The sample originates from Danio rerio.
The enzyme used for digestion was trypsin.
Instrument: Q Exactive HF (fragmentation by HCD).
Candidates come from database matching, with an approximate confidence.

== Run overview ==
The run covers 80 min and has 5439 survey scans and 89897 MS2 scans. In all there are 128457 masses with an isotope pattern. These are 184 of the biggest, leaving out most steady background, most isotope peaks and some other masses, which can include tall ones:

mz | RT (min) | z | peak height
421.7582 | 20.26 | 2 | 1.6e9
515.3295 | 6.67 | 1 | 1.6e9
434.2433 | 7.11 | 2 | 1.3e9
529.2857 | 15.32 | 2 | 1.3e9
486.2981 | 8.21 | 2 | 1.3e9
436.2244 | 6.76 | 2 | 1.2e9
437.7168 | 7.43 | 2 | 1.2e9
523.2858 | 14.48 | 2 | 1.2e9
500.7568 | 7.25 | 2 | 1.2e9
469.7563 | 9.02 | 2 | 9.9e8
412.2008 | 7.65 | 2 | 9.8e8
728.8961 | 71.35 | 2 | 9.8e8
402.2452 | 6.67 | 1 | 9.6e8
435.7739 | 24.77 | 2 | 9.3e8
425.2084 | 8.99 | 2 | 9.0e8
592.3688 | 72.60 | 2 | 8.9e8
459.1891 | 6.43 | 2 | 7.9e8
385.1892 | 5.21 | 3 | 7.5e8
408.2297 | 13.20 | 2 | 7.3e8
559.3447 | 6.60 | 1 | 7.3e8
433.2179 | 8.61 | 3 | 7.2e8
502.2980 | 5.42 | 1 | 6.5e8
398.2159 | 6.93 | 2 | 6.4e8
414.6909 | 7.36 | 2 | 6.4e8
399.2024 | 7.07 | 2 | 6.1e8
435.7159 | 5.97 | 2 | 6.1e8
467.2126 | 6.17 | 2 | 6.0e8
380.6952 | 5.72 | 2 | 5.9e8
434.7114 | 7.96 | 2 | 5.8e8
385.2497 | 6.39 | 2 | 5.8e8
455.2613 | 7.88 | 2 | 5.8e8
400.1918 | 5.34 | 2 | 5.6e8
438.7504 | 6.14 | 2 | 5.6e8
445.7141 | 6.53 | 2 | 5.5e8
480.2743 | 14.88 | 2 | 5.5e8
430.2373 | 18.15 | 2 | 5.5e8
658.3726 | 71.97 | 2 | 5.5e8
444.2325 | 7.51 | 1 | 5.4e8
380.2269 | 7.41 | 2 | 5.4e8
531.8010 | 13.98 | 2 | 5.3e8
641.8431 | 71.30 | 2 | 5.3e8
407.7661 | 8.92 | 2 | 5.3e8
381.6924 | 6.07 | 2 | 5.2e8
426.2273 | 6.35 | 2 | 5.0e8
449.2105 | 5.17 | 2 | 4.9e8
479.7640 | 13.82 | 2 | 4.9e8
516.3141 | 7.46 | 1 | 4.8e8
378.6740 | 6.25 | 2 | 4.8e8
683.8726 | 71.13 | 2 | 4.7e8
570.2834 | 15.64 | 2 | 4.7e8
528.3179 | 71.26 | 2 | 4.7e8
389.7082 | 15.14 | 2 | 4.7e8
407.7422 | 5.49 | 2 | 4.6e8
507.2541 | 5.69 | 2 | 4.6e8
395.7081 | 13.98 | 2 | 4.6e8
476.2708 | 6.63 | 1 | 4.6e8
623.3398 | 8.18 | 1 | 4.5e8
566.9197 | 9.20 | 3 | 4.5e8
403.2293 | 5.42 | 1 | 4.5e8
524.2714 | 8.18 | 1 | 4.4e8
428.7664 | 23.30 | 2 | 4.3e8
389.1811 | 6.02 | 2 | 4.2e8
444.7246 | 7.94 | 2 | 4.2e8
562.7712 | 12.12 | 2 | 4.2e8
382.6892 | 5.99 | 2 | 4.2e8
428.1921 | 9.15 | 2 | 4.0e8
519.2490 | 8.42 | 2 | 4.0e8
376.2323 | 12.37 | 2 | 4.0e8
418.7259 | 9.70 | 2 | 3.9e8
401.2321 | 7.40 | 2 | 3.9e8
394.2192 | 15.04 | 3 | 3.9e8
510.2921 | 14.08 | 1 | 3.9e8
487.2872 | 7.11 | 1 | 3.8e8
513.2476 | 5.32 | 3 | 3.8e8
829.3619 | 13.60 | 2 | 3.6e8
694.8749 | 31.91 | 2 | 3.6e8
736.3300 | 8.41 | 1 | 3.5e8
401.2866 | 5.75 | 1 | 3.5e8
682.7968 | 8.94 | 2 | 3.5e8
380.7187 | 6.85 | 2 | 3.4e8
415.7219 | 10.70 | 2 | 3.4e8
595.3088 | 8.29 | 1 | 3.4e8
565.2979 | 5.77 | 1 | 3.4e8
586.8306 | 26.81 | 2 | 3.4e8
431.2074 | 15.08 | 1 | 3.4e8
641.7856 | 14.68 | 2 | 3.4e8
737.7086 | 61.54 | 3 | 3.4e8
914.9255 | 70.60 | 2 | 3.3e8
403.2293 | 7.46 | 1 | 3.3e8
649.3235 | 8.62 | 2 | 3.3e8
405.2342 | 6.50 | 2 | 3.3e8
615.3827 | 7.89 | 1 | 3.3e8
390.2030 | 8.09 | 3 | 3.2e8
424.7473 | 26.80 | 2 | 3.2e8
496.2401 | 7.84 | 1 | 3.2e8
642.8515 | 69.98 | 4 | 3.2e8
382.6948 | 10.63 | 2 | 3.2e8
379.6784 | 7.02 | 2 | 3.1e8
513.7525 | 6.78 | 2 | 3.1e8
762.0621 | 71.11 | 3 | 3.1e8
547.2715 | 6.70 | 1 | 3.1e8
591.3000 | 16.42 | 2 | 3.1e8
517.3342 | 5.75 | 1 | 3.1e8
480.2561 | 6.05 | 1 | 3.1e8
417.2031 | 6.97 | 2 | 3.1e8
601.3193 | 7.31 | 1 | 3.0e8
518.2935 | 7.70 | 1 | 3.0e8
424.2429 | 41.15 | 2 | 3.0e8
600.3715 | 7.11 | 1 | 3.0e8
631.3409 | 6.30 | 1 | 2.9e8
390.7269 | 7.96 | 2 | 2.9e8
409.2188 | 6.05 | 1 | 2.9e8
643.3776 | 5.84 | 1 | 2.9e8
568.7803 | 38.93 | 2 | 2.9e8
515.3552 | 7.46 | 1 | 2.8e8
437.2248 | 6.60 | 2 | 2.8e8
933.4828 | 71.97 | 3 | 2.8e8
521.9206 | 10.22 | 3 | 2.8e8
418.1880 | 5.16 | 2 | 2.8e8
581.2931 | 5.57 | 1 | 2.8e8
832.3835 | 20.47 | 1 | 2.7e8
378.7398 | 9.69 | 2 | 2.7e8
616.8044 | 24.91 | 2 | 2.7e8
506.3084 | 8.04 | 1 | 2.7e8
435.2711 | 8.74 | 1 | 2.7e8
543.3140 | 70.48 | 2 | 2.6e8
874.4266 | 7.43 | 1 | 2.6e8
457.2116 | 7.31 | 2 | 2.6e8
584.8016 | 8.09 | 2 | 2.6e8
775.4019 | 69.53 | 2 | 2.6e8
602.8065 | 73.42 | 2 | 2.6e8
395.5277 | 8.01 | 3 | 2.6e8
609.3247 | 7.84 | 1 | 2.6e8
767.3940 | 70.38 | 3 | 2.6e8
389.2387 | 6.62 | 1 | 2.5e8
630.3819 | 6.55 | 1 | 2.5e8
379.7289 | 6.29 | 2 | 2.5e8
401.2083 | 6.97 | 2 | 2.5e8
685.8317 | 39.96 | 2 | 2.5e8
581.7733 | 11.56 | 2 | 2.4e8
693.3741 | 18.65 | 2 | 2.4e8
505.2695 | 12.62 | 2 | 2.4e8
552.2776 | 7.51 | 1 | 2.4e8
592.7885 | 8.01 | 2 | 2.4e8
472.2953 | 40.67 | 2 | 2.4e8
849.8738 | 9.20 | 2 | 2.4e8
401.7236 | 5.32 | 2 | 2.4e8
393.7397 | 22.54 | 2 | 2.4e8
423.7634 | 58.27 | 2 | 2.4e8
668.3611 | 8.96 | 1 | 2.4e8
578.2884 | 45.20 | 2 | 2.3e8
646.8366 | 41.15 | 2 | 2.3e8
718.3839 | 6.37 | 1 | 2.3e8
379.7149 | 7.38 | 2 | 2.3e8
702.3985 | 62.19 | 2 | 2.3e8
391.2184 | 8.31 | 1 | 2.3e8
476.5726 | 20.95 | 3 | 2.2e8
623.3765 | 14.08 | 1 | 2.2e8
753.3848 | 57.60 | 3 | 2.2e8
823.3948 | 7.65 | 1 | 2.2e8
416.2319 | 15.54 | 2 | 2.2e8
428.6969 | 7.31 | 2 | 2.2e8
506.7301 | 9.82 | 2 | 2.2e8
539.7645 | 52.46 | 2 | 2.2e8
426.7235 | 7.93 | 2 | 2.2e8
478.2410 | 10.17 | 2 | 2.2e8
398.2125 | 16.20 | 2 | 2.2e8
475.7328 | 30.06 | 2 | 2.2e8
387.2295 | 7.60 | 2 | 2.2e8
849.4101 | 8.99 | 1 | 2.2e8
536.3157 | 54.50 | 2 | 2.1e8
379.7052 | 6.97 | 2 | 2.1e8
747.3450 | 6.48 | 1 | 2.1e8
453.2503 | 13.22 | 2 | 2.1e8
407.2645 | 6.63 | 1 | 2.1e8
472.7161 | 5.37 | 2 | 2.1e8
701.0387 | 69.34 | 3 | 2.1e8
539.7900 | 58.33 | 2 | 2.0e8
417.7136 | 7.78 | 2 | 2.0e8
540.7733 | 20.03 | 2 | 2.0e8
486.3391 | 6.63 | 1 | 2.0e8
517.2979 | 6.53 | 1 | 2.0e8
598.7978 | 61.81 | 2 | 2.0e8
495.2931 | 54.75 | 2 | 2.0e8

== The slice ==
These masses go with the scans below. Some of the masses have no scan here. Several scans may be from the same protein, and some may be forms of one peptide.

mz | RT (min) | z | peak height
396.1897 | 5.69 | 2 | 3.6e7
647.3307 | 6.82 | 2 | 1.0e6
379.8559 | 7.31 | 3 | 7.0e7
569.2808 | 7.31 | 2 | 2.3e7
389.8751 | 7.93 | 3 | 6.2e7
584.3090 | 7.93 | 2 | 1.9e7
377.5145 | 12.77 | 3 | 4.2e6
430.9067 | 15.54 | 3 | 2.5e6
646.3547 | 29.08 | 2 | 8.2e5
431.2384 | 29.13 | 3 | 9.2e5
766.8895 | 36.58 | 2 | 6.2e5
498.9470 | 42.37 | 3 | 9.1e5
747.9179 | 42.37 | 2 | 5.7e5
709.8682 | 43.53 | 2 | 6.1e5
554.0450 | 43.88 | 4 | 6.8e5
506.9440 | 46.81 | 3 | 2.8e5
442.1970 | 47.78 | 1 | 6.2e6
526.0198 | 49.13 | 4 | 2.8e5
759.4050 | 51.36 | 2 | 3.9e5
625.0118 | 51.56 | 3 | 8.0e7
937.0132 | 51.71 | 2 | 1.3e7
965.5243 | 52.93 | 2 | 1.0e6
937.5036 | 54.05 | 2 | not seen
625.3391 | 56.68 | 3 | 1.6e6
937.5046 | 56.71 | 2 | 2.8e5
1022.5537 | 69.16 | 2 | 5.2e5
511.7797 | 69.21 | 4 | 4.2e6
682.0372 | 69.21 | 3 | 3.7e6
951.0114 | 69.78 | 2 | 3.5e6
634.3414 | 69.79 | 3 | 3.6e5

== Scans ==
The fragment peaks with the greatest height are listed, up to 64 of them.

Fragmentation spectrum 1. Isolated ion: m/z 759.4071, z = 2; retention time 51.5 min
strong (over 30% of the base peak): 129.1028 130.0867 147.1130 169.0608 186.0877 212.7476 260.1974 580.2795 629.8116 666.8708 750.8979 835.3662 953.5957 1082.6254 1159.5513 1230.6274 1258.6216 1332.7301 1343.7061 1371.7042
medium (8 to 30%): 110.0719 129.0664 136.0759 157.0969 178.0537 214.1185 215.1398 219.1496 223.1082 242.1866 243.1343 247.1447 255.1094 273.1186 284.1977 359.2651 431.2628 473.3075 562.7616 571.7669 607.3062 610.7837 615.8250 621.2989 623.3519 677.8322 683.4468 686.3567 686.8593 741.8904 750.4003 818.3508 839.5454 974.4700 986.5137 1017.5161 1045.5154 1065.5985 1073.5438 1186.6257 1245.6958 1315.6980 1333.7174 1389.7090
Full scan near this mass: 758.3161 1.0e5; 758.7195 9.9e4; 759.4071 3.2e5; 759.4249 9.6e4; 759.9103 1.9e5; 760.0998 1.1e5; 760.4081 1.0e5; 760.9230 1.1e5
Peak annotations:
129.1028,y1-H2O
130.0867,y1-NH3
136.0759,Imm-Y
147.1130,y1
169.0608,b2-NH3
186.0877,b2
214.1185,int NV
242.1866,y2-H2O
255.1094,b3-H2O
260.1974,y2
273.1186,b3
359.2651,y3
473.3075,y4
571.7669,b10-NH3^2+
580.2795,b10^2+
621.2989,b11-NH3^2+
623.3519,y10^2+
629.8116,b11^2+
666.8708,y11^2+
683.4468,y6
686.3567,b12^2+
686.8593,b12^2+ M+1
750.4003,precursor-H2O^2+
750.8979,precursor-NH3^2+
818.3508,b7-NH3
835.3662,b7
839.5454,y7
953.5957,y8
1017.5161,a9
1045.5154,b9
1065.5985,y9-NH3
1082.6254,y9
1159.5513,b10
1230.6274,a11
1245.6958,y10
1258.6216,b11
1315.6980,y11-NH3
1332.7301,y11
1343.7061,a12
1371.7042,b12
Top candidate: GQSYENRPLNVLK
How sure: 99%

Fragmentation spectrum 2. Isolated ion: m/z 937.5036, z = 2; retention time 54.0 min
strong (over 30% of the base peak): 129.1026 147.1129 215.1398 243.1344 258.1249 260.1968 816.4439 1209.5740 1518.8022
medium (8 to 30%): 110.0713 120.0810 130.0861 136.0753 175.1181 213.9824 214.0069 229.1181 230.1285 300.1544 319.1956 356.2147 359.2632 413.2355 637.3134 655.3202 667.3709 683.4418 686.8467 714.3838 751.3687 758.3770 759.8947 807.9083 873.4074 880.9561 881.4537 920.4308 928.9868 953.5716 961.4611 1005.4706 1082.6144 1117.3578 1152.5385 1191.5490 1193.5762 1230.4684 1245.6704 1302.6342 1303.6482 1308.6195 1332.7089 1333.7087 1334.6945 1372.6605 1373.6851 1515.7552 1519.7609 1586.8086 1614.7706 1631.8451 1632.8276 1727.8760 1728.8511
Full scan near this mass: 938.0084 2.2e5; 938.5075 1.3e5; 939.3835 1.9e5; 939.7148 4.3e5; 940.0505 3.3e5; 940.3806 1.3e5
Compared with scan 1, this peptide measures about 356.19 Da heavier. The peaks in common include scan 1's y1, y2, y3, y6, y9, y10 and y11. Shifted by that mass, divided by the ion's charge: that scan's b7 to 1191.5490 (b10 here), b10 to 1515.7552 (b13 here), b10^2+ to 758.3770 (b13^2+ here), b11^2+ to 807.9083 (b14^2+ here), b12 to 1727.8760 (b15 here).
Peak annotations:
129.1026,y1-H2O
130.0861,y1-NH3
136.0753,Imm-Y
147.1129,y1
215.1398,a2
243.1344,b2
260.1968,y2
300.1544,int EIG
356.2147,b3
359.2632,y3
413.2355,b4
683.4418,y6
751.3687,y13-NH3^2+
758.3770,b13^2+
759.8947,y13^2+
807.9083,b14^2+
816.4439,y14^2+
880.9561,y15^2+
881.4537,y15^2+ M+1
928.9868,precursor-NH3^2+
953.5716,y8
1082.6144,y9
1191.5490,b10
1245.6704,y10
1332.7089,y11
1333.7087,y11 M+1
1515.7552,b13
1518.8022,y13
1586.8086,a14
1614.7706,b14
1631.8451,y14
1727.8760,b15
Top candidate: IEIGQ[Deamidated]SYENRPLNVLK
How sure: 95%

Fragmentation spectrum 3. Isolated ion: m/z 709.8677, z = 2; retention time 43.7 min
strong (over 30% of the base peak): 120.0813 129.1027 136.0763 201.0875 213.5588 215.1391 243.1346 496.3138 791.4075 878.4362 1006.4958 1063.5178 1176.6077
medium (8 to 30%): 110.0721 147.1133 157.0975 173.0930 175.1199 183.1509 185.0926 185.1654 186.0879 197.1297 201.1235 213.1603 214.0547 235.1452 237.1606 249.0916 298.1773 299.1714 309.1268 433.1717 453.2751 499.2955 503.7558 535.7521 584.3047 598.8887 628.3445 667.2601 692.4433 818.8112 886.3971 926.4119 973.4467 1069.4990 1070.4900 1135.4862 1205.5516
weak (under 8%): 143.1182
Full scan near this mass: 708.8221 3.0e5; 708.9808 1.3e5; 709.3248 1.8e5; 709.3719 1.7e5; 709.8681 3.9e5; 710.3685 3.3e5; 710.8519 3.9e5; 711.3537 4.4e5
Peak annotations:
136.0763,Imm-Y
186.0879,int GQ
215.1391,a2
243.1346,b2
299.1714,int IGQ
499.2955,y4
503.7558,y8^2+
628.3445,y5
791.4075,b7
878.4362,y7
1006.4958,y8
1063.5178,y9
1176.6077,y10
Top candidate: IEIGQSYENRPL
How sure: 99%

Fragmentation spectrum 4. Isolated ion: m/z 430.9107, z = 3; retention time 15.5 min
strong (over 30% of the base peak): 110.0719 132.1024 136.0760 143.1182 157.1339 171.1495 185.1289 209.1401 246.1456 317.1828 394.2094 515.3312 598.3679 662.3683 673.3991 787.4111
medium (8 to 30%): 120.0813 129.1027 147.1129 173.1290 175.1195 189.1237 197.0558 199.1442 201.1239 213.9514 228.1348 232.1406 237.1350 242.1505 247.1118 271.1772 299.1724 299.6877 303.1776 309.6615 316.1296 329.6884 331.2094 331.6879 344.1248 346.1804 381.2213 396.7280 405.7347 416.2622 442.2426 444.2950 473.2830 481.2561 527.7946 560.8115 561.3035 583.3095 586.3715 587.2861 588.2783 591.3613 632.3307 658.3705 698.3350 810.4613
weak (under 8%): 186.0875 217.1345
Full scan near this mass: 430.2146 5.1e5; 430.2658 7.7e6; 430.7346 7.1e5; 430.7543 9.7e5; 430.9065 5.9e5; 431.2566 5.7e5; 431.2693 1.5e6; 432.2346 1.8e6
Peak annotations:
110.0719,Imm-H
120.0813,Imm-F
175.1195,y1
209.1401,a2
237.1350,b2
299.1724,int QAV
309.6615,b5^2+
396.7280,y7-H2O^2+
405.7347,y7^2+
473.2830,y4
481.2561,b4
527.7946,y9^2+
586.3715,y5
673.3991,y6
810.4613,y7
Top candidate: HVPFHSLQAVR
How sure: 90%

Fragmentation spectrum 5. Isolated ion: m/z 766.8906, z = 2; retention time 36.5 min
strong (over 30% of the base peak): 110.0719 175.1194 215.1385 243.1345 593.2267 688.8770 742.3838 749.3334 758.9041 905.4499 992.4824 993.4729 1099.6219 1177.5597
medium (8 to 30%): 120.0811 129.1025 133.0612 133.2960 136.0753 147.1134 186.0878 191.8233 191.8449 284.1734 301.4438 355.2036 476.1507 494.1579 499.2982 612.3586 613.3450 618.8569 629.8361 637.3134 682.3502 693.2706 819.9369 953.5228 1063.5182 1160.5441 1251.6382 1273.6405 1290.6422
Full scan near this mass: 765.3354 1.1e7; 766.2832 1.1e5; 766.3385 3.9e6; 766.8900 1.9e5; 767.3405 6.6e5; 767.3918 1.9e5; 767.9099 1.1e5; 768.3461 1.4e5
Relative to scan 3, the neutral mass is about 114.05 Da heavier. Recurring here: scan 3's b2. Shifted by that mass: that scan's y4 to 613.3450 (y5 here), y5 to 742.3838 (y6 here), y7 to 992.4824 (y8 here), y9 to 1177.5597 (y10 here), y10 to 1290.6422 (y11 here).
Peak annotations:
133.0612,y1
136.0753,Imm-Y
186.0878,int GQ
215.1385,a2
243.1345,b2
499.2982,y4
613.3450,y5
637.3134,y11-NH3^2+
742.3838,y6
905.4499,y7
992.4824,y8
1160.5441,y10-NH3
1177.5597,y10
1290.6422,y11
Top candidate: IEIGQSYENRPLN
How sure: 99%

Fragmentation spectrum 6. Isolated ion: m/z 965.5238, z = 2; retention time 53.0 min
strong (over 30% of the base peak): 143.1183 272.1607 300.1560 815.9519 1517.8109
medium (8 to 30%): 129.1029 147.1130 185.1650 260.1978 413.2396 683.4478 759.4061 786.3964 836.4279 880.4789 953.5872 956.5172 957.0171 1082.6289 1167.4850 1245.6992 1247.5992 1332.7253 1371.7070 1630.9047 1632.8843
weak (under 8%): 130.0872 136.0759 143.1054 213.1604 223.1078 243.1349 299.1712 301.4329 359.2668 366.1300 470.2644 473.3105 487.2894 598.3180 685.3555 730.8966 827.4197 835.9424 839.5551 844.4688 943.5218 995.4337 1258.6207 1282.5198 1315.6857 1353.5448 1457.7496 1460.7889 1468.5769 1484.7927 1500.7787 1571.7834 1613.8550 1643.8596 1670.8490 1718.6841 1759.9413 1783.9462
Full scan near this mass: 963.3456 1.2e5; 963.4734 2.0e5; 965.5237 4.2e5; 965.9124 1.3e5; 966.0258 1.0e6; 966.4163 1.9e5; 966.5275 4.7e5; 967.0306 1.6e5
Compared with scan 2, the neutral mass is about 56.04 Da heavier. Shared peaks include that scan's y1, y2, y3, y6, y8, y9 and y11. Moved by the same mass, divided by the ion's charge: that scan's b10 to 1247.5992, b13 to 1571.7834, b13^2+ to 786.3964, b14^2+ to 835.9424, b15 to 1783.9462.
Peak annotations:
129.1029,y1-H2O
130.0872,y1-NH3
136.0759,Imm-Y
143.1183,a1
147.1130,y1
185.1650,int VL-CO
213.1604,int VL
243.1349,int EI
260.1978,y2
272.1607,a2
299.1712,int IGQ
300.1560,b2
359.2668,y3
413.2396,b3
470.2644,b4
473.3105,y4
598.3180,b5
683.4478,y6
685.3555,b6
730.8966,y12^2+
759.4061,y13^2+
786.3964,b13^2+
815.9519,y14^2+
827.4197,b14-NH3^2+
835.9424,b14^2+
839.5551,y7
880.4789,y15^2+
953.5872,y8
956.5172,precursor-H2O^2+
957.0171,precursor-NH3^2+
1082.6289,y9
1245.6992,y10
1247.5992,b10
1315.6857,y11-NH3
1332.7253,y11
1457.7496,b12
1460.7889,y12
1500.7787,y13-NH3
1517.8109,y13
1571.7834,b13
1613.8550,y14-NH3
1630.9047,y14
1670.8490,b14
1759.9413,y15
1783.9462,b15
Top candidate: [Carbamidomethyl]-IEIGQSYENRPLNVLK
How sure: 65%
Close rivals: IE[Carbamidomethyl]IGQSYENRPLNVLK (confidence 15%); another sequence or form (confidence 20%)
The peaks do not settle the modification site.

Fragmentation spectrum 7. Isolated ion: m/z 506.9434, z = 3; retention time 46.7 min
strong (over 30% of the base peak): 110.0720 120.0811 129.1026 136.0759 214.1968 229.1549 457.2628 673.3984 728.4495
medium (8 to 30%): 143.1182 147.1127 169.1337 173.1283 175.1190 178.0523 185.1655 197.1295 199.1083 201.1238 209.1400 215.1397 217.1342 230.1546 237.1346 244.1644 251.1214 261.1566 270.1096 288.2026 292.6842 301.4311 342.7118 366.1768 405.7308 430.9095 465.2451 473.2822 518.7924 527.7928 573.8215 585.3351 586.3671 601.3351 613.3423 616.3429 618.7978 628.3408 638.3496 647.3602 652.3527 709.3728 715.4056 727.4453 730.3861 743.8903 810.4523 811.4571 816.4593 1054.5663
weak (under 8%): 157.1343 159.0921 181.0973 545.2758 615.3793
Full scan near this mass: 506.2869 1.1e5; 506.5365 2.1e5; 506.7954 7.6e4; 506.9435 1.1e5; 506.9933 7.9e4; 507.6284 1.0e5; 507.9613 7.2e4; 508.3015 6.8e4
Relative to scan 4, this peptide measures about 228.10 Da heavier. Shared peaks include scan 4's y1, y4, y5, y6, y7, y7^2+ and y9^2+. Shifted by that mass: scan 4's b2 to 465.2451 (b4 here).
Peak annotations:
110.0720,Imm-H
120.0811,Imm-F
175.1190,y1
201.1238,a2
366.1768,b3
405.7308,y7^2+
430.9095,y11^3+
465.2451,b4
473.2822,y4
518.7924,y9-H2O^2+
527.7928,y9^2+
586.3671,y5
673.3984,y6
709.3728,b6
810.4523,y7
Top candidate: DLHVPFHSLQAVR
How sure: 99%

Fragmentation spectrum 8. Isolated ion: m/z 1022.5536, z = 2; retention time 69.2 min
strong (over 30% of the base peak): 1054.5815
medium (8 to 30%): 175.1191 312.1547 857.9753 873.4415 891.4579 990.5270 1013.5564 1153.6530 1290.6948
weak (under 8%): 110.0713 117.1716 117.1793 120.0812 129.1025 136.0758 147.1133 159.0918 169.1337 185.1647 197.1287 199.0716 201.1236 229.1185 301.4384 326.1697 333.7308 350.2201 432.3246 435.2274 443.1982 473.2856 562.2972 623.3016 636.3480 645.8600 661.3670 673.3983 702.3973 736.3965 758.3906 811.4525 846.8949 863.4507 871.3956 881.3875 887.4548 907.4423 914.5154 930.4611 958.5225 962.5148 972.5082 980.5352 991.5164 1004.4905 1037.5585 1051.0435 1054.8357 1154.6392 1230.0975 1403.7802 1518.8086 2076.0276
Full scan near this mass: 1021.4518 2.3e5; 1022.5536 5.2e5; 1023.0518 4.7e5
Compared with scan 7, the neutral mass is about 525.28 Da heavier. The peaks in common include that scan's y1, y4 and y6. Moved by the same mass: that scan's b3 to 891.4579 (b8 here), b4 to 990.5270 (b9 here).
Peak annotations:
110.0713,Imm-H
120.0812,Imm-F
169.1337,int PV-CO
175.1191,y1
197.1287,int PV
199.0716,b2-H2O
201.1236,int SL
229.1185,int DL
312.1547,b3-H2O
350.2201,int LHV
473.2856,y4
562.2972,int PVDLH
623.3016,b6-H2O
645.8600,y11^2+
661.3670,int PVDLHV
673.3983,y6
702.3973,y12^2+
736.3965,b7-H2O
857.9753,y15^2+
873.4415,b8-H2O
891.4579,b8
914.5154,y16^2+
972.5082,b9-H2O
990.5270,b9
1013.5564,precursor-H2O^2+
1037.5585,y9-NH3
1054.5815,y9
1153.6530,y10
1290.6948,y11
1403.7802,y12
1518.8086,y13
Top candidate: ESLPVDLHVPFHSLQAVR
How sure: 99%

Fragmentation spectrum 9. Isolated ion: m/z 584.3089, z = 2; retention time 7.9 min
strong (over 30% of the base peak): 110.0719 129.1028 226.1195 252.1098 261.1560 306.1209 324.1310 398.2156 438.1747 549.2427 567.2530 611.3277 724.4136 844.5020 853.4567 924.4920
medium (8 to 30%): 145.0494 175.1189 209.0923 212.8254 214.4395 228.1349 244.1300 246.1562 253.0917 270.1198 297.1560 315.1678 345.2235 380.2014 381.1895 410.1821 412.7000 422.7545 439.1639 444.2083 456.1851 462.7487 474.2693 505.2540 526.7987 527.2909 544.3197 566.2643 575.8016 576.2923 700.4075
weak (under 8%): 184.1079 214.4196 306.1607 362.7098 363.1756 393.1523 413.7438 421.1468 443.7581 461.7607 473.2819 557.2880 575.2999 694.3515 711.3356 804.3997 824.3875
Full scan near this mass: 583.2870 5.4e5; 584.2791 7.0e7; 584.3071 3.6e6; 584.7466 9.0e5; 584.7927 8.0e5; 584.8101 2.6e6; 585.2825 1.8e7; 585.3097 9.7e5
Peak annotations:
110.0719,Imm-H
175.1189,y1
226.1195,b2-H2O
244.1300,b2
246.1562,y2
297.1560,b3-H2O
315.1678,b3
345.2235,y3
362.7098,y6^2+
444.2083,b4
462.7487,y8^2+
474.2693,y4
526.7987,y9^2+
557.2880,b5
575.2999,precursor-H2O^2+
575.8016,precursor-NH3^2+
611.3277,y5
694.3515,b6
724.4136,y6
853.4567,y7
924.4920,y8
Top candidate: DKAELHEVAR
How sure: 99%

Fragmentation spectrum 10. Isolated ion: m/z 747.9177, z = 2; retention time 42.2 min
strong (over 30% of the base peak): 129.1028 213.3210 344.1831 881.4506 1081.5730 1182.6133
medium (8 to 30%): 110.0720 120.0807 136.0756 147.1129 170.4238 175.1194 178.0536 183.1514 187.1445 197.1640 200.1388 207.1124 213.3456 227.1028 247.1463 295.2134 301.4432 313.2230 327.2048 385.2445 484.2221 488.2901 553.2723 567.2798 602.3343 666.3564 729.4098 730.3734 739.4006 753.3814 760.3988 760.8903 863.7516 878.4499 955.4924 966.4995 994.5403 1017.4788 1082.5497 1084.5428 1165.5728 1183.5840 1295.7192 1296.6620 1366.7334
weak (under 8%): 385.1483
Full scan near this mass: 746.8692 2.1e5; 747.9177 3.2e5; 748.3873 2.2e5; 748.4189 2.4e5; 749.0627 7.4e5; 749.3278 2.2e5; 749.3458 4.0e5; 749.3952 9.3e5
Peak annotations:
136.0756,Imm-Y
175.1194,y1
200.1388,b2
295.2134,b3-H2O
313.2230,b3
553.2723,y4
666.3564,y5
739.4006,precursor-NH3^2+
753.3814,y6
881.4506,y7
994.5403,y8
1081.5730,y9
1165.5728,y10-NH3
1182.6133,y10
1366.7334,y12
Top candidate: KAITSLQSLYNTR
How sure: 99%

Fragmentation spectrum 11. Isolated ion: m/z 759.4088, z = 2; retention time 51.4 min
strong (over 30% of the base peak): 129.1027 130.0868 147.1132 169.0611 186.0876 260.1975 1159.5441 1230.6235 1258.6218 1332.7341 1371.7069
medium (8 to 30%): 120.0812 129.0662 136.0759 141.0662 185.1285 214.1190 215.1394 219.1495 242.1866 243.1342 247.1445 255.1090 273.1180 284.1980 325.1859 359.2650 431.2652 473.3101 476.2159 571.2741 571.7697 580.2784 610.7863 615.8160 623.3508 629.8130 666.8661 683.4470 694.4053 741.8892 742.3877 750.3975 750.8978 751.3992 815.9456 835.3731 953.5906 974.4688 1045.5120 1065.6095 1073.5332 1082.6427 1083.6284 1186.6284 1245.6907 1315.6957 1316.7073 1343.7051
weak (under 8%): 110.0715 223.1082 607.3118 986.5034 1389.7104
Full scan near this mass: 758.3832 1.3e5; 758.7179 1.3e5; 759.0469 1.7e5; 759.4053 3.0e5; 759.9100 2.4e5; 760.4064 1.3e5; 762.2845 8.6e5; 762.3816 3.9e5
The same precursor as scan 1 and at about the same time. Recurring here: that scan's y4, y6, y8, y9, y10, y10^2+, y11 and y11^2+.
Peak annotations:
129.1027,y1-H2O
130.0868,y1-NH3
136.0759,Imm-Y
147.1132,y1
169.0611,b2-NH3
186.0876,b2
214.1190,int NV
242.1866,y2-H2O
255.1090,b3-H2O
260.1975,y2
273.1180,b3
325.1859,int PLN
359.2650,y3
473.3101,y4
571.2741,b10-H2O^2+
571.7697,b10-NH3^2+
580.2784,b10^2+
623.3508,y10^2+
629.8130,b11^2+
666.8661,y11^2+
683.4470,y6
750.3975,precursor-H2O^2+
750.8978,precursor-NH3^2+
751.3992,precursor-NH3^2+ M+1
835.3731,b7
953.5906,y8
1045.5120,b9
1065.6095,y9-NH3
1082.6427,y9
1159.5441,b10
1230.6235,a11
1245.6907,y10
1258.6218,b11
1315.6957,y11-NH3
1316.7073,y11-NH3 M+1
1332.7341,y11
1343.7051,a12
1371.7069,b12
Top candidate: GQSYENRPLNVLK
How sure: 99%

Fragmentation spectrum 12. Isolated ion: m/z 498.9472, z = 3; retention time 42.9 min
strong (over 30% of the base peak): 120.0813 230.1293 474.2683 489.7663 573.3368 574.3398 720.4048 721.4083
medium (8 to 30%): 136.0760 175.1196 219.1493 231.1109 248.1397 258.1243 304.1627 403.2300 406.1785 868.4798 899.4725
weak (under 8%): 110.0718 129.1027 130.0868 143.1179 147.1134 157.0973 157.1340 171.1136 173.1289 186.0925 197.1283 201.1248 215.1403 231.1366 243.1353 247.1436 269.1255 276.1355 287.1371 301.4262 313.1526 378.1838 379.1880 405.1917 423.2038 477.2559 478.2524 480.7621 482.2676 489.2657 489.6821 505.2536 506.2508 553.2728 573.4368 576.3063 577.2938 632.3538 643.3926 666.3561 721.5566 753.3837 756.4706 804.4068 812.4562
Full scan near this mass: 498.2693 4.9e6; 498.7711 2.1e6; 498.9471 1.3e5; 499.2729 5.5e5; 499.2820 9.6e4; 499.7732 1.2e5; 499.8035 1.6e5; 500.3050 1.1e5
The same neutral mass as scan 10, in a different charge state. The peaks in common include that scan's y1, y4, y5 and y6.
Peak annotations:
136.0760,Imm-Y
175.1196,y1
489.2657,y8-NH3^2+
553.2728,y4
666.3561,y5
753.3837,y6
812.4562,b8-NH3
Top candidate: KAITSLQSLYNTR
How sure: 90%

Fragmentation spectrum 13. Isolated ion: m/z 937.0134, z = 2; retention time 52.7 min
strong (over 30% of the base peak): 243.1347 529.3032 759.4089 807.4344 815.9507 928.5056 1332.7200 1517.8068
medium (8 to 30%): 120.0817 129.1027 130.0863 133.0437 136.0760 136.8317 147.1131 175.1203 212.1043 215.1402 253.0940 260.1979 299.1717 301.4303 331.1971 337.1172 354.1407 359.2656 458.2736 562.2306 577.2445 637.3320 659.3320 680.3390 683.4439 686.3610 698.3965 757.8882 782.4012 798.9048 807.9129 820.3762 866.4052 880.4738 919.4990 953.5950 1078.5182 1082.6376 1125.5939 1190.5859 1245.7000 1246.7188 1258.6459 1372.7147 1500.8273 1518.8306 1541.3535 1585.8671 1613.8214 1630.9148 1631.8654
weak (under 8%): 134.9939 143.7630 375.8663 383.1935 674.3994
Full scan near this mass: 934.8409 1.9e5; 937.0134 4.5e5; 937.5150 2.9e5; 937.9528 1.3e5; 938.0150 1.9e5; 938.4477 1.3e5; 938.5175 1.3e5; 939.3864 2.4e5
Against scan 2, this peptide measures about 0.98 Da lighter. Shared peaks include scan 2's b2, y1, y2, y3, y6, y9 and y11. Shifted by that mass, divided by the ion's charge: that scan's b10 to 1190.5859, b13^2+ to 757.8882, b14 to 1613.8214, y13 to 1517.8068, y13^2+ to 759.4089.
Peak annotations:
129.1027,y1-H2O
130.0863,y1-NH3
136.0760,Imm-Y
147.1131,y1
215.1402,a2
243.1347,b2
260.1979,y2
299.1717,int IGQ
359.2656,y3
683.4439,y6
757.8882,b13^2+
759.4089,y13^2+
798.9048,b14-NH3^2+
807.4344,y14-NH3^2+
815.9507,y14^2+
880.4738,y15^2+
928.5056,precursor-NH3^2+
953.5950,y8
1082.6376,y9
1190.5859,b10
1245.7000,y10
1332.7200,y11
1517.8068,y13
1613.8214,b14
1630.9148,y14
Top candidate: IEIGQSYENRPLNVLK
How sure: 99%

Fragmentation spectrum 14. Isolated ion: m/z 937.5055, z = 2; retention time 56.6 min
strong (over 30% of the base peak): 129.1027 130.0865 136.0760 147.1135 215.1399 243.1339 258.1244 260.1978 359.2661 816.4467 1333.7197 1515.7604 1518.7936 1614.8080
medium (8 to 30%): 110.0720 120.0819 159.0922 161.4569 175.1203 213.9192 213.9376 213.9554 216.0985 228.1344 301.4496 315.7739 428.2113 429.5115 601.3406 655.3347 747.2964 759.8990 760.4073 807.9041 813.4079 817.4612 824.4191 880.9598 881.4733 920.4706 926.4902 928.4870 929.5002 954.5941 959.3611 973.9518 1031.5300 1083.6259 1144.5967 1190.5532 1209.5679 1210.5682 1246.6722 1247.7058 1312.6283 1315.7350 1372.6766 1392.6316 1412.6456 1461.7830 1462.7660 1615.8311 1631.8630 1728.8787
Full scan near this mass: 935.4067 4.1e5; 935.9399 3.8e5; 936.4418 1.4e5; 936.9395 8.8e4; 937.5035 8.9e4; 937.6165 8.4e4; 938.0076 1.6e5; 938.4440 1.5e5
The same precursor as scan 2, but 3 min later. A modification may sit on another residue here, which would move the fragments between the two sites. The peaks in common include that scan's y1, y2, y3, y13, y13^2+, y14, y14^2+ and y15^2+.
Peak annotations:
129.1027,y1-H2O
130.0865,y1-NH3
136.0760,Imm-Y
147.1135,y1
215.1399,a2
216.0985,int QS
243.1339,b2
260.1978,y2
359.2661,y3
428.2113,int EIGQ
759.8990,y13^2+
760.4073,y13^2+ M+1
807.9041,b14^2+
816.4467,y14^2+
880.9598,y15^2+
928.4870,precursor-H2O^2+
1083.6259,y9
1246.6722,y10
1333.7197,y11
1461.7830,y12
1515.7604,b13
1518.7936,y13
1614.8080,b14
1631.8630,y14
Top candidate: IEIGQSYENRPLN[Deamidated]VLK
How sure: 90%
Close rivals: IEIGQSYEN[Deamidated]RPLNVLK (confidence 10%)
The peaks do not settle the modification site.

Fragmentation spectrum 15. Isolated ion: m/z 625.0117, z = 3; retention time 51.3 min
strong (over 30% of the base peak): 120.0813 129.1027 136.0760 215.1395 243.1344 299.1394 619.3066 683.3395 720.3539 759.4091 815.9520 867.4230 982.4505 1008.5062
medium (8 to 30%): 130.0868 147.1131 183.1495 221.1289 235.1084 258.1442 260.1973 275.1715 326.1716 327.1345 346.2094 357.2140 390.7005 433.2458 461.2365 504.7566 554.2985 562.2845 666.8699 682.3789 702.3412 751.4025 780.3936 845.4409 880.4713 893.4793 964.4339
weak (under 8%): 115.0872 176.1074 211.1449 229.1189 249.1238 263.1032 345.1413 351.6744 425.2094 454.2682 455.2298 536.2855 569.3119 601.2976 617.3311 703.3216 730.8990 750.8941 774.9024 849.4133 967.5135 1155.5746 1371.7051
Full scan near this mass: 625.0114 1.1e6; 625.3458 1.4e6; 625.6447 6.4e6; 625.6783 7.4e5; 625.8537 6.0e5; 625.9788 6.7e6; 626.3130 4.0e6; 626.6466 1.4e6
The same neutral mass as scan 13, at another charge. Shared peaks include scan 13's b2, y1, y2, y13^2+, y14^2+ and y15^2+.
Peak annotations:
129.1027,y1-H2O
130.0868,y1-NH3
136.0760,Imm-Y
147.1131,y1
215.1395,a2
243.1344,b2
260.1973,y2
666.8699,y11^2+
730.8990,y12^2+
750.8941,y13-NH3^2+
759.4091,y13^2+
815.9520,y14^2+
880.4713,y15^2+
Top candidate: IEIGQSYENRPLNVLK
How sure: 90%
Probable second peptide in the scan: YYKVEPLDFTGTDAQK (3+), giving y2 275.1715, b2 327.1345, y3 346.2094, b3 455.2298, y4 461.2365, b4 554.2985, y5 562.2845, y6 619.3066, b5 683.3395, y7 720.3539, b6 780.3936, y8 867.4230, b7 893.4793, y9 982.4505, b8 1008.5062, b9 1155.5746

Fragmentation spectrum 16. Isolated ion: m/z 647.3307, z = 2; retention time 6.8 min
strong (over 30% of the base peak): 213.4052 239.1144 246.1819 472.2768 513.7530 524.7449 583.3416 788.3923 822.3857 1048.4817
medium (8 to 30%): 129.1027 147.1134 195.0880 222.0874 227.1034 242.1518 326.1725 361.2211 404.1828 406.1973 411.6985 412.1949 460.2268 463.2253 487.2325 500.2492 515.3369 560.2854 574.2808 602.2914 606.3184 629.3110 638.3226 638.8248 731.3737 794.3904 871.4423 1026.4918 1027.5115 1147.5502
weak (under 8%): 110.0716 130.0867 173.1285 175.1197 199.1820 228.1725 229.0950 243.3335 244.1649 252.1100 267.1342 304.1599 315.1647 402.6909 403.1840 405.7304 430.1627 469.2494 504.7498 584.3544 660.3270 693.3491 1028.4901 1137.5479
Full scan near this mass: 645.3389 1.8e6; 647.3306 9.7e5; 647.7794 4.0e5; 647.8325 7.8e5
Peak annotations:
110.0716,Imm-H
129.1027,y1-H2O
130.0867,y1-NH3
147.1134,y1
227.1034,int EP
228.1725,y2-H2O
246.1819,y2
326.1725,int PEV
402.6909,b8-H2O^2+
403.1840,b8-NH3^2+
411.6985,b8^2+
460.2268,b9^2+
469.2494,b5
472.2768,y4
524.7449,b10^2+
574.2808,b11^2+
606.3184,b6
638.3226,precursor-H2O^2+
638.8248,precursor-NH3^2+
693.3491,b7
794.3904,a8
822.3857,b8
1048.4817,b10
1137.5479,y11
1147.5502,b11
Top candidate: RGPSAHSEPEVK
How sure: 99%

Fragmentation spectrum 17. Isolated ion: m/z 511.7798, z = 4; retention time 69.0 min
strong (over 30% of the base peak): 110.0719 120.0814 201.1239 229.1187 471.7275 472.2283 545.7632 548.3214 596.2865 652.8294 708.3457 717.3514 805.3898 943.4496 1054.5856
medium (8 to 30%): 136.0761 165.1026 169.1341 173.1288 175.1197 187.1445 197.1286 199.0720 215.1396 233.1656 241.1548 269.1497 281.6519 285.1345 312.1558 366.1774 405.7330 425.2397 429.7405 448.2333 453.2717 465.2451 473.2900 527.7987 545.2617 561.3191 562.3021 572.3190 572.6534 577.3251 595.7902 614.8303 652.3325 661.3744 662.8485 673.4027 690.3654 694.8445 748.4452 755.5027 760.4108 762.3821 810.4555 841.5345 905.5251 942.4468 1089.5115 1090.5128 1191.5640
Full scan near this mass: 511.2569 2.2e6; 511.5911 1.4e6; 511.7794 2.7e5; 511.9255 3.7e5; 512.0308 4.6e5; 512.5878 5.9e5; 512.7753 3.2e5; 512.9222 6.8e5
The same neutral mass as scan 8, in a different charge state and at about the same time. Shared peaks include that scan's y1, y4, y6 and y9.
Peak annotations:
110.0719,Imm-H
120.0814,Imm-F
175.1197,y1
199.0720,b2-H2O
312.1558,b3-H2O
366.1774,int DLH
405.7330,y7^2+
425.2397,int LPVD
465.2451,int VDLH
473.2900,y4
527.7987,y9^2+
562.3021,int PVDLH
572.3190,y15^3+
572.6534,y15^3+ M+1
577.3251,y10^2+
661.3744,int PVDLHV
673.4027,y6
810.4555,y7
905.5251,y16-H2O^2+
1054.5856,y9
Top candidate: ESLPVDLHVPFHSLQAVR
How sure: 90%
Probable second peptide in the scan: VEITFHDEIC[Carbamidomethyl]LR (3+), giving b2 229.1187, y3 448.2333, y4 561.3191, y5 690.3654, y6 805.3898, y7 942.4468

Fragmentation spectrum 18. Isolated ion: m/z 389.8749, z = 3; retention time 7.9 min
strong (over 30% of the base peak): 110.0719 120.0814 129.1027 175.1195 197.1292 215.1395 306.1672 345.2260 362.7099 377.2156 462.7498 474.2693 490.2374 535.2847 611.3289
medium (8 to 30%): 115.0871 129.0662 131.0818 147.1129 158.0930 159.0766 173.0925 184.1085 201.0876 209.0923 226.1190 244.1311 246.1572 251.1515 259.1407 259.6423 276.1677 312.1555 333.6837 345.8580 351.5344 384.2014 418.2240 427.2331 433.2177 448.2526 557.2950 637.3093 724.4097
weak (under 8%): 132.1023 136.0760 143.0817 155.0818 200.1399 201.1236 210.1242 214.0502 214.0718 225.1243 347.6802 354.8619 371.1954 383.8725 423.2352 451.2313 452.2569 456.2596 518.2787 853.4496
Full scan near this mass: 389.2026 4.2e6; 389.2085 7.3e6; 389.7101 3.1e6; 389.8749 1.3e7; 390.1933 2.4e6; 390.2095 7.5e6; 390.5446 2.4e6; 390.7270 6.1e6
The same neutral mass as scan 9, at another charge and at about the same time. Recurring here: scan 9's y2, y3, y4, y5, y6, y6^2+, y7 and y8^2+.
Peak annotations:
110.0719,Imm-H
158.0930,y1-NH3
173.0925,int AE-CO
175.1195,y1
200.1399,int KA
201.0876,int AE
226.1190,b2-H2O
244.1311,b2
246.1572,y2
251.1515,int LH
306.1672,y5^2+
345.2260,y3
347.6802,b6^2+
351.5344,y9^3+
362.7099,y6^2+
383.8725,precursor-H2O^3+
384.2014,precursor-NH3^3+
418.2240,y7-H2O^2+
427.2331,y7^2+
451.2313,int AELH
456.2596,y4-H2O
462.7498,y8^2+
474.2693,y4
557.2950,b5
611.3289,y5
724.4097,y6
853.4496,y7
Top candidate: DKAELHEVAR
How sure: 98%

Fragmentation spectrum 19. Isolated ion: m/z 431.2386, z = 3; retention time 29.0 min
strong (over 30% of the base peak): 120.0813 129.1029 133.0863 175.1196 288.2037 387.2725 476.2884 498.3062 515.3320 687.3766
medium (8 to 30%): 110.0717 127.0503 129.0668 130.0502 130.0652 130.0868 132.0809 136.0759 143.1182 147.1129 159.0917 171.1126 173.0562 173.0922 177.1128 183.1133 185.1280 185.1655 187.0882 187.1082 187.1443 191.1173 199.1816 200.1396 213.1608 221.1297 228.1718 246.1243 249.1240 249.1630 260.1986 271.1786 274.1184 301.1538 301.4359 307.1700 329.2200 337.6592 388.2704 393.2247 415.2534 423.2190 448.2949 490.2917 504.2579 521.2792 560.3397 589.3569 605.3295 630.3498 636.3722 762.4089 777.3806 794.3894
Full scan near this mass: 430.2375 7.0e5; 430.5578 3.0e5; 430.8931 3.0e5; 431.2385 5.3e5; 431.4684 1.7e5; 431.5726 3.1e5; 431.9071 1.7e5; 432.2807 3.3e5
Peak annotations:
120.0813,Imm-F
173.0562,int GD
175.1196,y1
185.1655,int VL-CO
213.1608,int VL
221.1297,int TF-CO
228.1718,b2
249.1240,int TF
271.1786,y2-NH3
288.2037,y2
307.1700,y5-NH3^2+
329.2200,b3
387.2725,y3
448.2949,a4
476.2884,b4
498.3062,y4-NH3
515.3320,y4
605.3295,b5
687.3766,y6
777.3806,b7
Top candidate: KVTFEGDQVLR
How sure: 99%

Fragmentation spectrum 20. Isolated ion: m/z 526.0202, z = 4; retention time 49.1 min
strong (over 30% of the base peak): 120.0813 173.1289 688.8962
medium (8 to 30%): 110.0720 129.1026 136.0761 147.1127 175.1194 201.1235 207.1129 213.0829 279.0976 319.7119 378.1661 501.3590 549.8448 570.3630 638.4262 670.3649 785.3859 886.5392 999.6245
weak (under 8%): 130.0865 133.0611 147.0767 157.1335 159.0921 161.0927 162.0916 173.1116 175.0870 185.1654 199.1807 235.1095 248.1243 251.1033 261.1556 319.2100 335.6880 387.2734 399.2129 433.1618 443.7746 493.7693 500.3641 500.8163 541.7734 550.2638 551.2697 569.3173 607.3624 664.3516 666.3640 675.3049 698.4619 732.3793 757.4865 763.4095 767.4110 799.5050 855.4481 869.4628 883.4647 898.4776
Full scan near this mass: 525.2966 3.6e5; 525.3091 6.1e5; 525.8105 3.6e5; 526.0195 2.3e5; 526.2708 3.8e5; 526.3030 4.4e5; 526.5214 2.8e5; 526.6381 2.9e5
Peak annotations:
110.0720,Imm-H
120.0813,Imm-F
159.0921,Imm-W
175.1194,y1
207.1129,a2
235.1095,b2
335.6880,y6^2+
399.2129,y3
569.3173,y5
670.3649,y6
785.3859,y7
883.4647,y16^2+
898.4776,y8
Top candidate: FSTGANRP[Oxidation]GIWIDTGIHSR
How sure: 15%
Close rivals: FSTGANRP[Oxidation]GIWIDTGLHSR (confidence 15%); another sequence or form (confidence 70%)
Mass alone cannot separate the I and L versions.

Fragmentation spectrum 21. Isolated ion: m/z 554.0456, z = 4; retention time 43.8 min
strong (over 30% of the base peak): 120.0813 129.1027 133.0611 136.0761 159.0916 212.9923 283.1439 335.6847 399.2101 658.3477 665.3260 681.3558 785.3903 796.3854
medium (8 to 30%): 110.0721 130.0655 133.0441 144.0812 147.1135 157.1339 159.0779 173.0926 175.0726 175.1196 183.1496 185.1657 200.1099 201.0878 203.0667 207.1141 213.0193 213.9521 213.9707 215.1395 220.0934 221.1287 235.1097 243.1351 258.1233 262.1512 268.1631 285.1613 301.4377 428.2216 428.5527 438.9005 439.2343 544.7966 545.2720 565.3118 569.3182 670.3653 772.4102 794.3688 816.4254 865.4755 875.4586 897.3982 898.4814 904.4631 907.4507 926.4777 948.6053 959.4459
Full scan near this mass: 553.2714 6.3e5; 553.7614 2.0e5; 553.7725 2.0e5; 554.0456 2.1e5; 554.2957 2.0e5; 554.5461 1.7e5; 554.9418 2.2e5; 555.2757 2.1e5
Peak annotations:
110.0721,Imm-H
120.0813,Imm-F
159.0916,Imm-W
175.1196,y1
200.1099,y3^2+
262.1512,y2
285.1613,y5^2+
335.6847,y6^2+
399.2101,y3
439.2343,b12^3+
565.3118,b11^2+
569.3182,y5
658.3477,b12^2+
670.3653,y6
772.4102,b14^2+
785.3903,y7
875.4586,y16^2+
898.4814,y8
Top candidate: KFSTGANRPGIWIDTGIHSR
How sure: 45%
Close rivals: KFSTGANRPGIWIDTGLHSR (confidence 45%)
Mass alone cannot separate the I and L versions.

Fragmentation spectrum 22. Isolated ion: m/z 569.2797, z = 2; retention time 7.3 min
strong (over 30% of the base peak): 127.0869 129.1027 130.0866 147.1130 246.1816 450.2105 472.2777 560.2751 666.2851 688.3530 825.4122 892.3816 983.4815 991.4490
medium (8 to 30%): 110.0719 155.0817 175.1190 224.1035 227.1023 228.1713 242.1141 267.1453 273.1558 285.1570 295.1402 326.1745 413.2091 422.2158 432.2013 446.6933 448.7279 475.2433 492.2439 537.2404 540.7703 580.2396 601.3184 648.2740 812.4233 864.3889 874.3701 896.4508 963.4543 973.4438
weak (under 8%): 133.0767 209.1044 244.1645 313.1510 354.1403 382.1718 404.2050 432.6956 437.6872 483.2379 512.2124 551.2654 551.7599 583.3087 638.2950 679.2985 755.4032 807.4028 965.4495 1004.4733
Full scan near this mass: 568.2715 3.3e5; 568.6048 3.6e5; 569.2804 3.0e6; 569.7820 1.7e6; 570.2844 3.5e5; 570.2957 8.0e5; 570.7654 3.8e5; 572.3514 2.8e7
Compared with scan 16, the neutral mass is about 156.10 Da lighter. The peaks in common include that scan's y1, y2 and y4. Shifted by that mass, divided by the ion's charge: scan 16's b5 to 313.1510 (b4 here), b6 to 450.2105 (b5 here), b7 to 537.2404 (b6 here), b8 to 666.2851 (b7 here), b9^2+ to 382.1718 (b8^2+ here).
Peak annotations:
110.0719,Imm-H
127.0869,a2
129.1027,y1-H2O
130.0866,y1-NH3
147.1130,y1
155.0817,b2
209.1044,int AH
224.1035,b3-H2O
227.1023,int EP
228.1713,y2-H2O
242.1141,b3
246.1816,y2
285.1570,a4
295.1402,b4-H2O
313.1510,b4
354.1403,int HSE
382.1718,b8^2+
404.2050,y7-H2O^2+
413.2091,y7^2+
422.2158,a5
432.2013,b5-H2O
437.6872,b9-H2O^2+
446.6933,b9^2+
448.7279,y8^2+
450.2105,b5
472.2777,y4
483.2379,y9-H2O^2+
492.2439,y9^2+
537.2404,b6
540.7703,y10^2+
560.2751,precursor-H2O^2+
583.3087,y5-H2O
601.3184,y5
638.2950,a7
648.2740,b7-H2O
666.2851,b7
688.3530,y6
807.4028,y7-H2O
825.4122,y7
864.3889,a9
874.3701,b9-H2O
892.3816,b9
896.4508,y8
963.4543,a10
973.4438,b10-H2O
983.4815,y9
991.4490,b10
Top candidate: GPSAHSEPEVK
How sure: 99%

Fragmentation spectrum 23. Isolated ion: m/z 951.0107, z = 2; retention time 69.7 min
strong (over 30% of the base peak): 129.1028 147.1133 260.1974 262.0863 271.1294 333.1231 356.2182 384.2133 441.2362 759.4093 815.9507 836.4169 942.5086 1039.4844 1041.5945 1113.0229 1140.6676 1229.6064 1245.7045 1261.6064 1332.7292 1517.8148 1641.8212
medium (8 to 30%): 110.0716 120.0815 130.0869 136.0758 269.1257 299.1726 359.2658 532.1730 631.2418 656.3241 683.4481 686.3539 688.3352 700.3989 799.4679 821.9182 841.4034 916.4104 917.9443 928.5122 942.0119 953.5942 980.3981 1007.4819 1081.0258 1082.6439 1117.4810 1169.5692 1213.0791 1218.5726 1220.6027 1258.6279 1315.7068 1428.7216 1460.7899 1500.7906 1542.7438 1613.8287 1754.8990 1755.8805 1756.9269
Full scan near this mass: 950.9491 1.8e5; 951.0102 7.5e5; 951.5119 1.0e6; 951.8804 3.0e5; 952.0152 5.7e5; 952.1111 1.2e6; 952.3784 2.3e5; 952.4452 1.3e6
Against scan 15, the neutral mass is about 27.99 Da heavier. Shared peaks include scan 15's y1, y2, y13^2+ and y14^2+. Shifted by that mass: that scan's b2 to 271.1294.
Peak annotations:
129.1028,y1-H2O
130.0869,y1-NH3
136.0758,Imm-Y
147.1133,y1
260.1974,y2
271.1294,b2
299.1726,int IGQ
356.2182,a3
359.2658,y3
384.2133,b3
441.2362,b4
656.3241,b6
683.4481,y6
759.4093,y13^2+
815.9507,y14^2+
942.0119,precursor-H2O^2+
942.5086,precursor-NH3^2+
953.5942,y8
1082.6439,y9
1218.5726,b10
1245.7045,y10
1315.7068,y11-NH3
1332.7292,y11
1428.7216,b12
1460.7899,y12
1500.7906,y13-NH3
1517.8148,y13
1542.7438,b13
1613.8287,a14
1641.8212,b14
1754.8990,b15
Top candidate: [Formyl]-IEIGQSYENRPLNVLK
How sure: 90%

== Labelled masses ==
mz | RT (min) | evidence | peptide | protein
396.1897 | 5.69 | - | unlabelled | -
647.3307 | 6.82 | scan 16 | RGPSAHSEPEVK | a variant or close relative of cpa1
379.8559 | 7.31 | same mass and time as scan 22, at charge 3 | GPSAHSEPEVK | a variant or close relative of cpa1
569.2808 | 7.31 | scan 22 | GPSAHSEPEVK | a variant or close relative of cpa1
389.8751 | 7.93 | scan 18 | DKAELHEVAR | a variant or close relative of cpa1
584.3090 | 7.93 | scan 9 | DKAELHEVAR | a variant or close relative of cpa1
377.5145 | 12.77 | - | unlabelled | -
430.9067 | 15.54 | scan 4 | HVPFHSLQAVR | cpa1
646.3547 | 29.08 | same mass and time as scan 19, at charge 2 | KVTFEGDQVLR | cpa1
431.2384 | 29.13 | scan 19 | KVTFEGDQVLR | cpa1
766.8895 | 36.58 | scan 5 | IEIGQSYENRPLN | cpa1
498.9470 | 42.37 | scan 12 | KAITSLQSLYNTR | a variant or close relative of cpa1
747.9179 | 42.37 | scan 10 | KAITSLQSLYNTR | a variant or close relative of cpa1
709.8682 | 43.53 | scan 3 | IEIGQSYENRPL | cpa1
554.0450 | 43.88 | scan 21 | KFSTGANRPGIWIDTGIHSR (I or L uncertain) | cpa1
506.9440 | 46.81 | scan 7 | DLHVPFHSLQAVR | cpa1
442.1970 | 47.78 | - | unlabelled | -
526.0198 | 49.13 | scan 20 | FSTGANRP[Oxidation]GIWIDTGIHSR (only a guess) | cpa1, if the peptide is right
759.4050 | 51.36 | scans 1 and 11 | GQSYENRPLNVLK | cpa1
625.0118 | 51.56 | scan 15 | IEIGQSYENRPLNVLK | cpa1
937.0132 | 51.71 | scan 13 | IEIGQSYENRPLNVLK | cpa1
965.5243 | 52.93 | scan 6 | [Carbamidomethyl]-IEIGQSYENRPLNVLK (uncertain) | cpa1, if the peptide is right
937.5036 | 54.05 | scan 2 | IEIGQ[Deamidated]SYENRPLNVLK | cpa1
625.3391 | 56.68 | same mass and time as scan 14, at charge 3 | IEIGQSYENRPLN[Deamidated]VLK (site uncertain) | cpa1
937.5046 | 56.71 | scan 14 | IEIGQSYENRPLN[Deamidated]VLK (site uncertain) | cpa1
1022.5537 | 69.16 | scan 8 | ESLPVDLHVPFHSLQAVR | cpa1
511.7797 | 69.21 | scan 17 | ESLPVDLHVPFHSLQAVR | cpa1
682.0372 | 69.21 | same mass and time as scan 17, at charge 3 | ESLPVDLHVPFHSLQAVR | cpa1
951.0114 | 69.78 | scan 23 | [Formyl]-IEIGQSYENRPLNVLK | cpa1
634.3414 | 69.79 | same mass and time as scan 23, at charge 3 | [Formyl]-IEIGQSYENRPLNVLK | cpa1

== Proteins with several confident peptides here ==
- Scans 1, 2, 3, 4, 5, 7, 8, 9, 10, 11, 12, 13, 14, 15, 16, 17, 18, 19, 21, 22 and 23: 13 peptides of Carboxypeptidase A1 (cpa1, Q4VBJ2) or of its close relatives. Scans 6 and 20 may belong here too.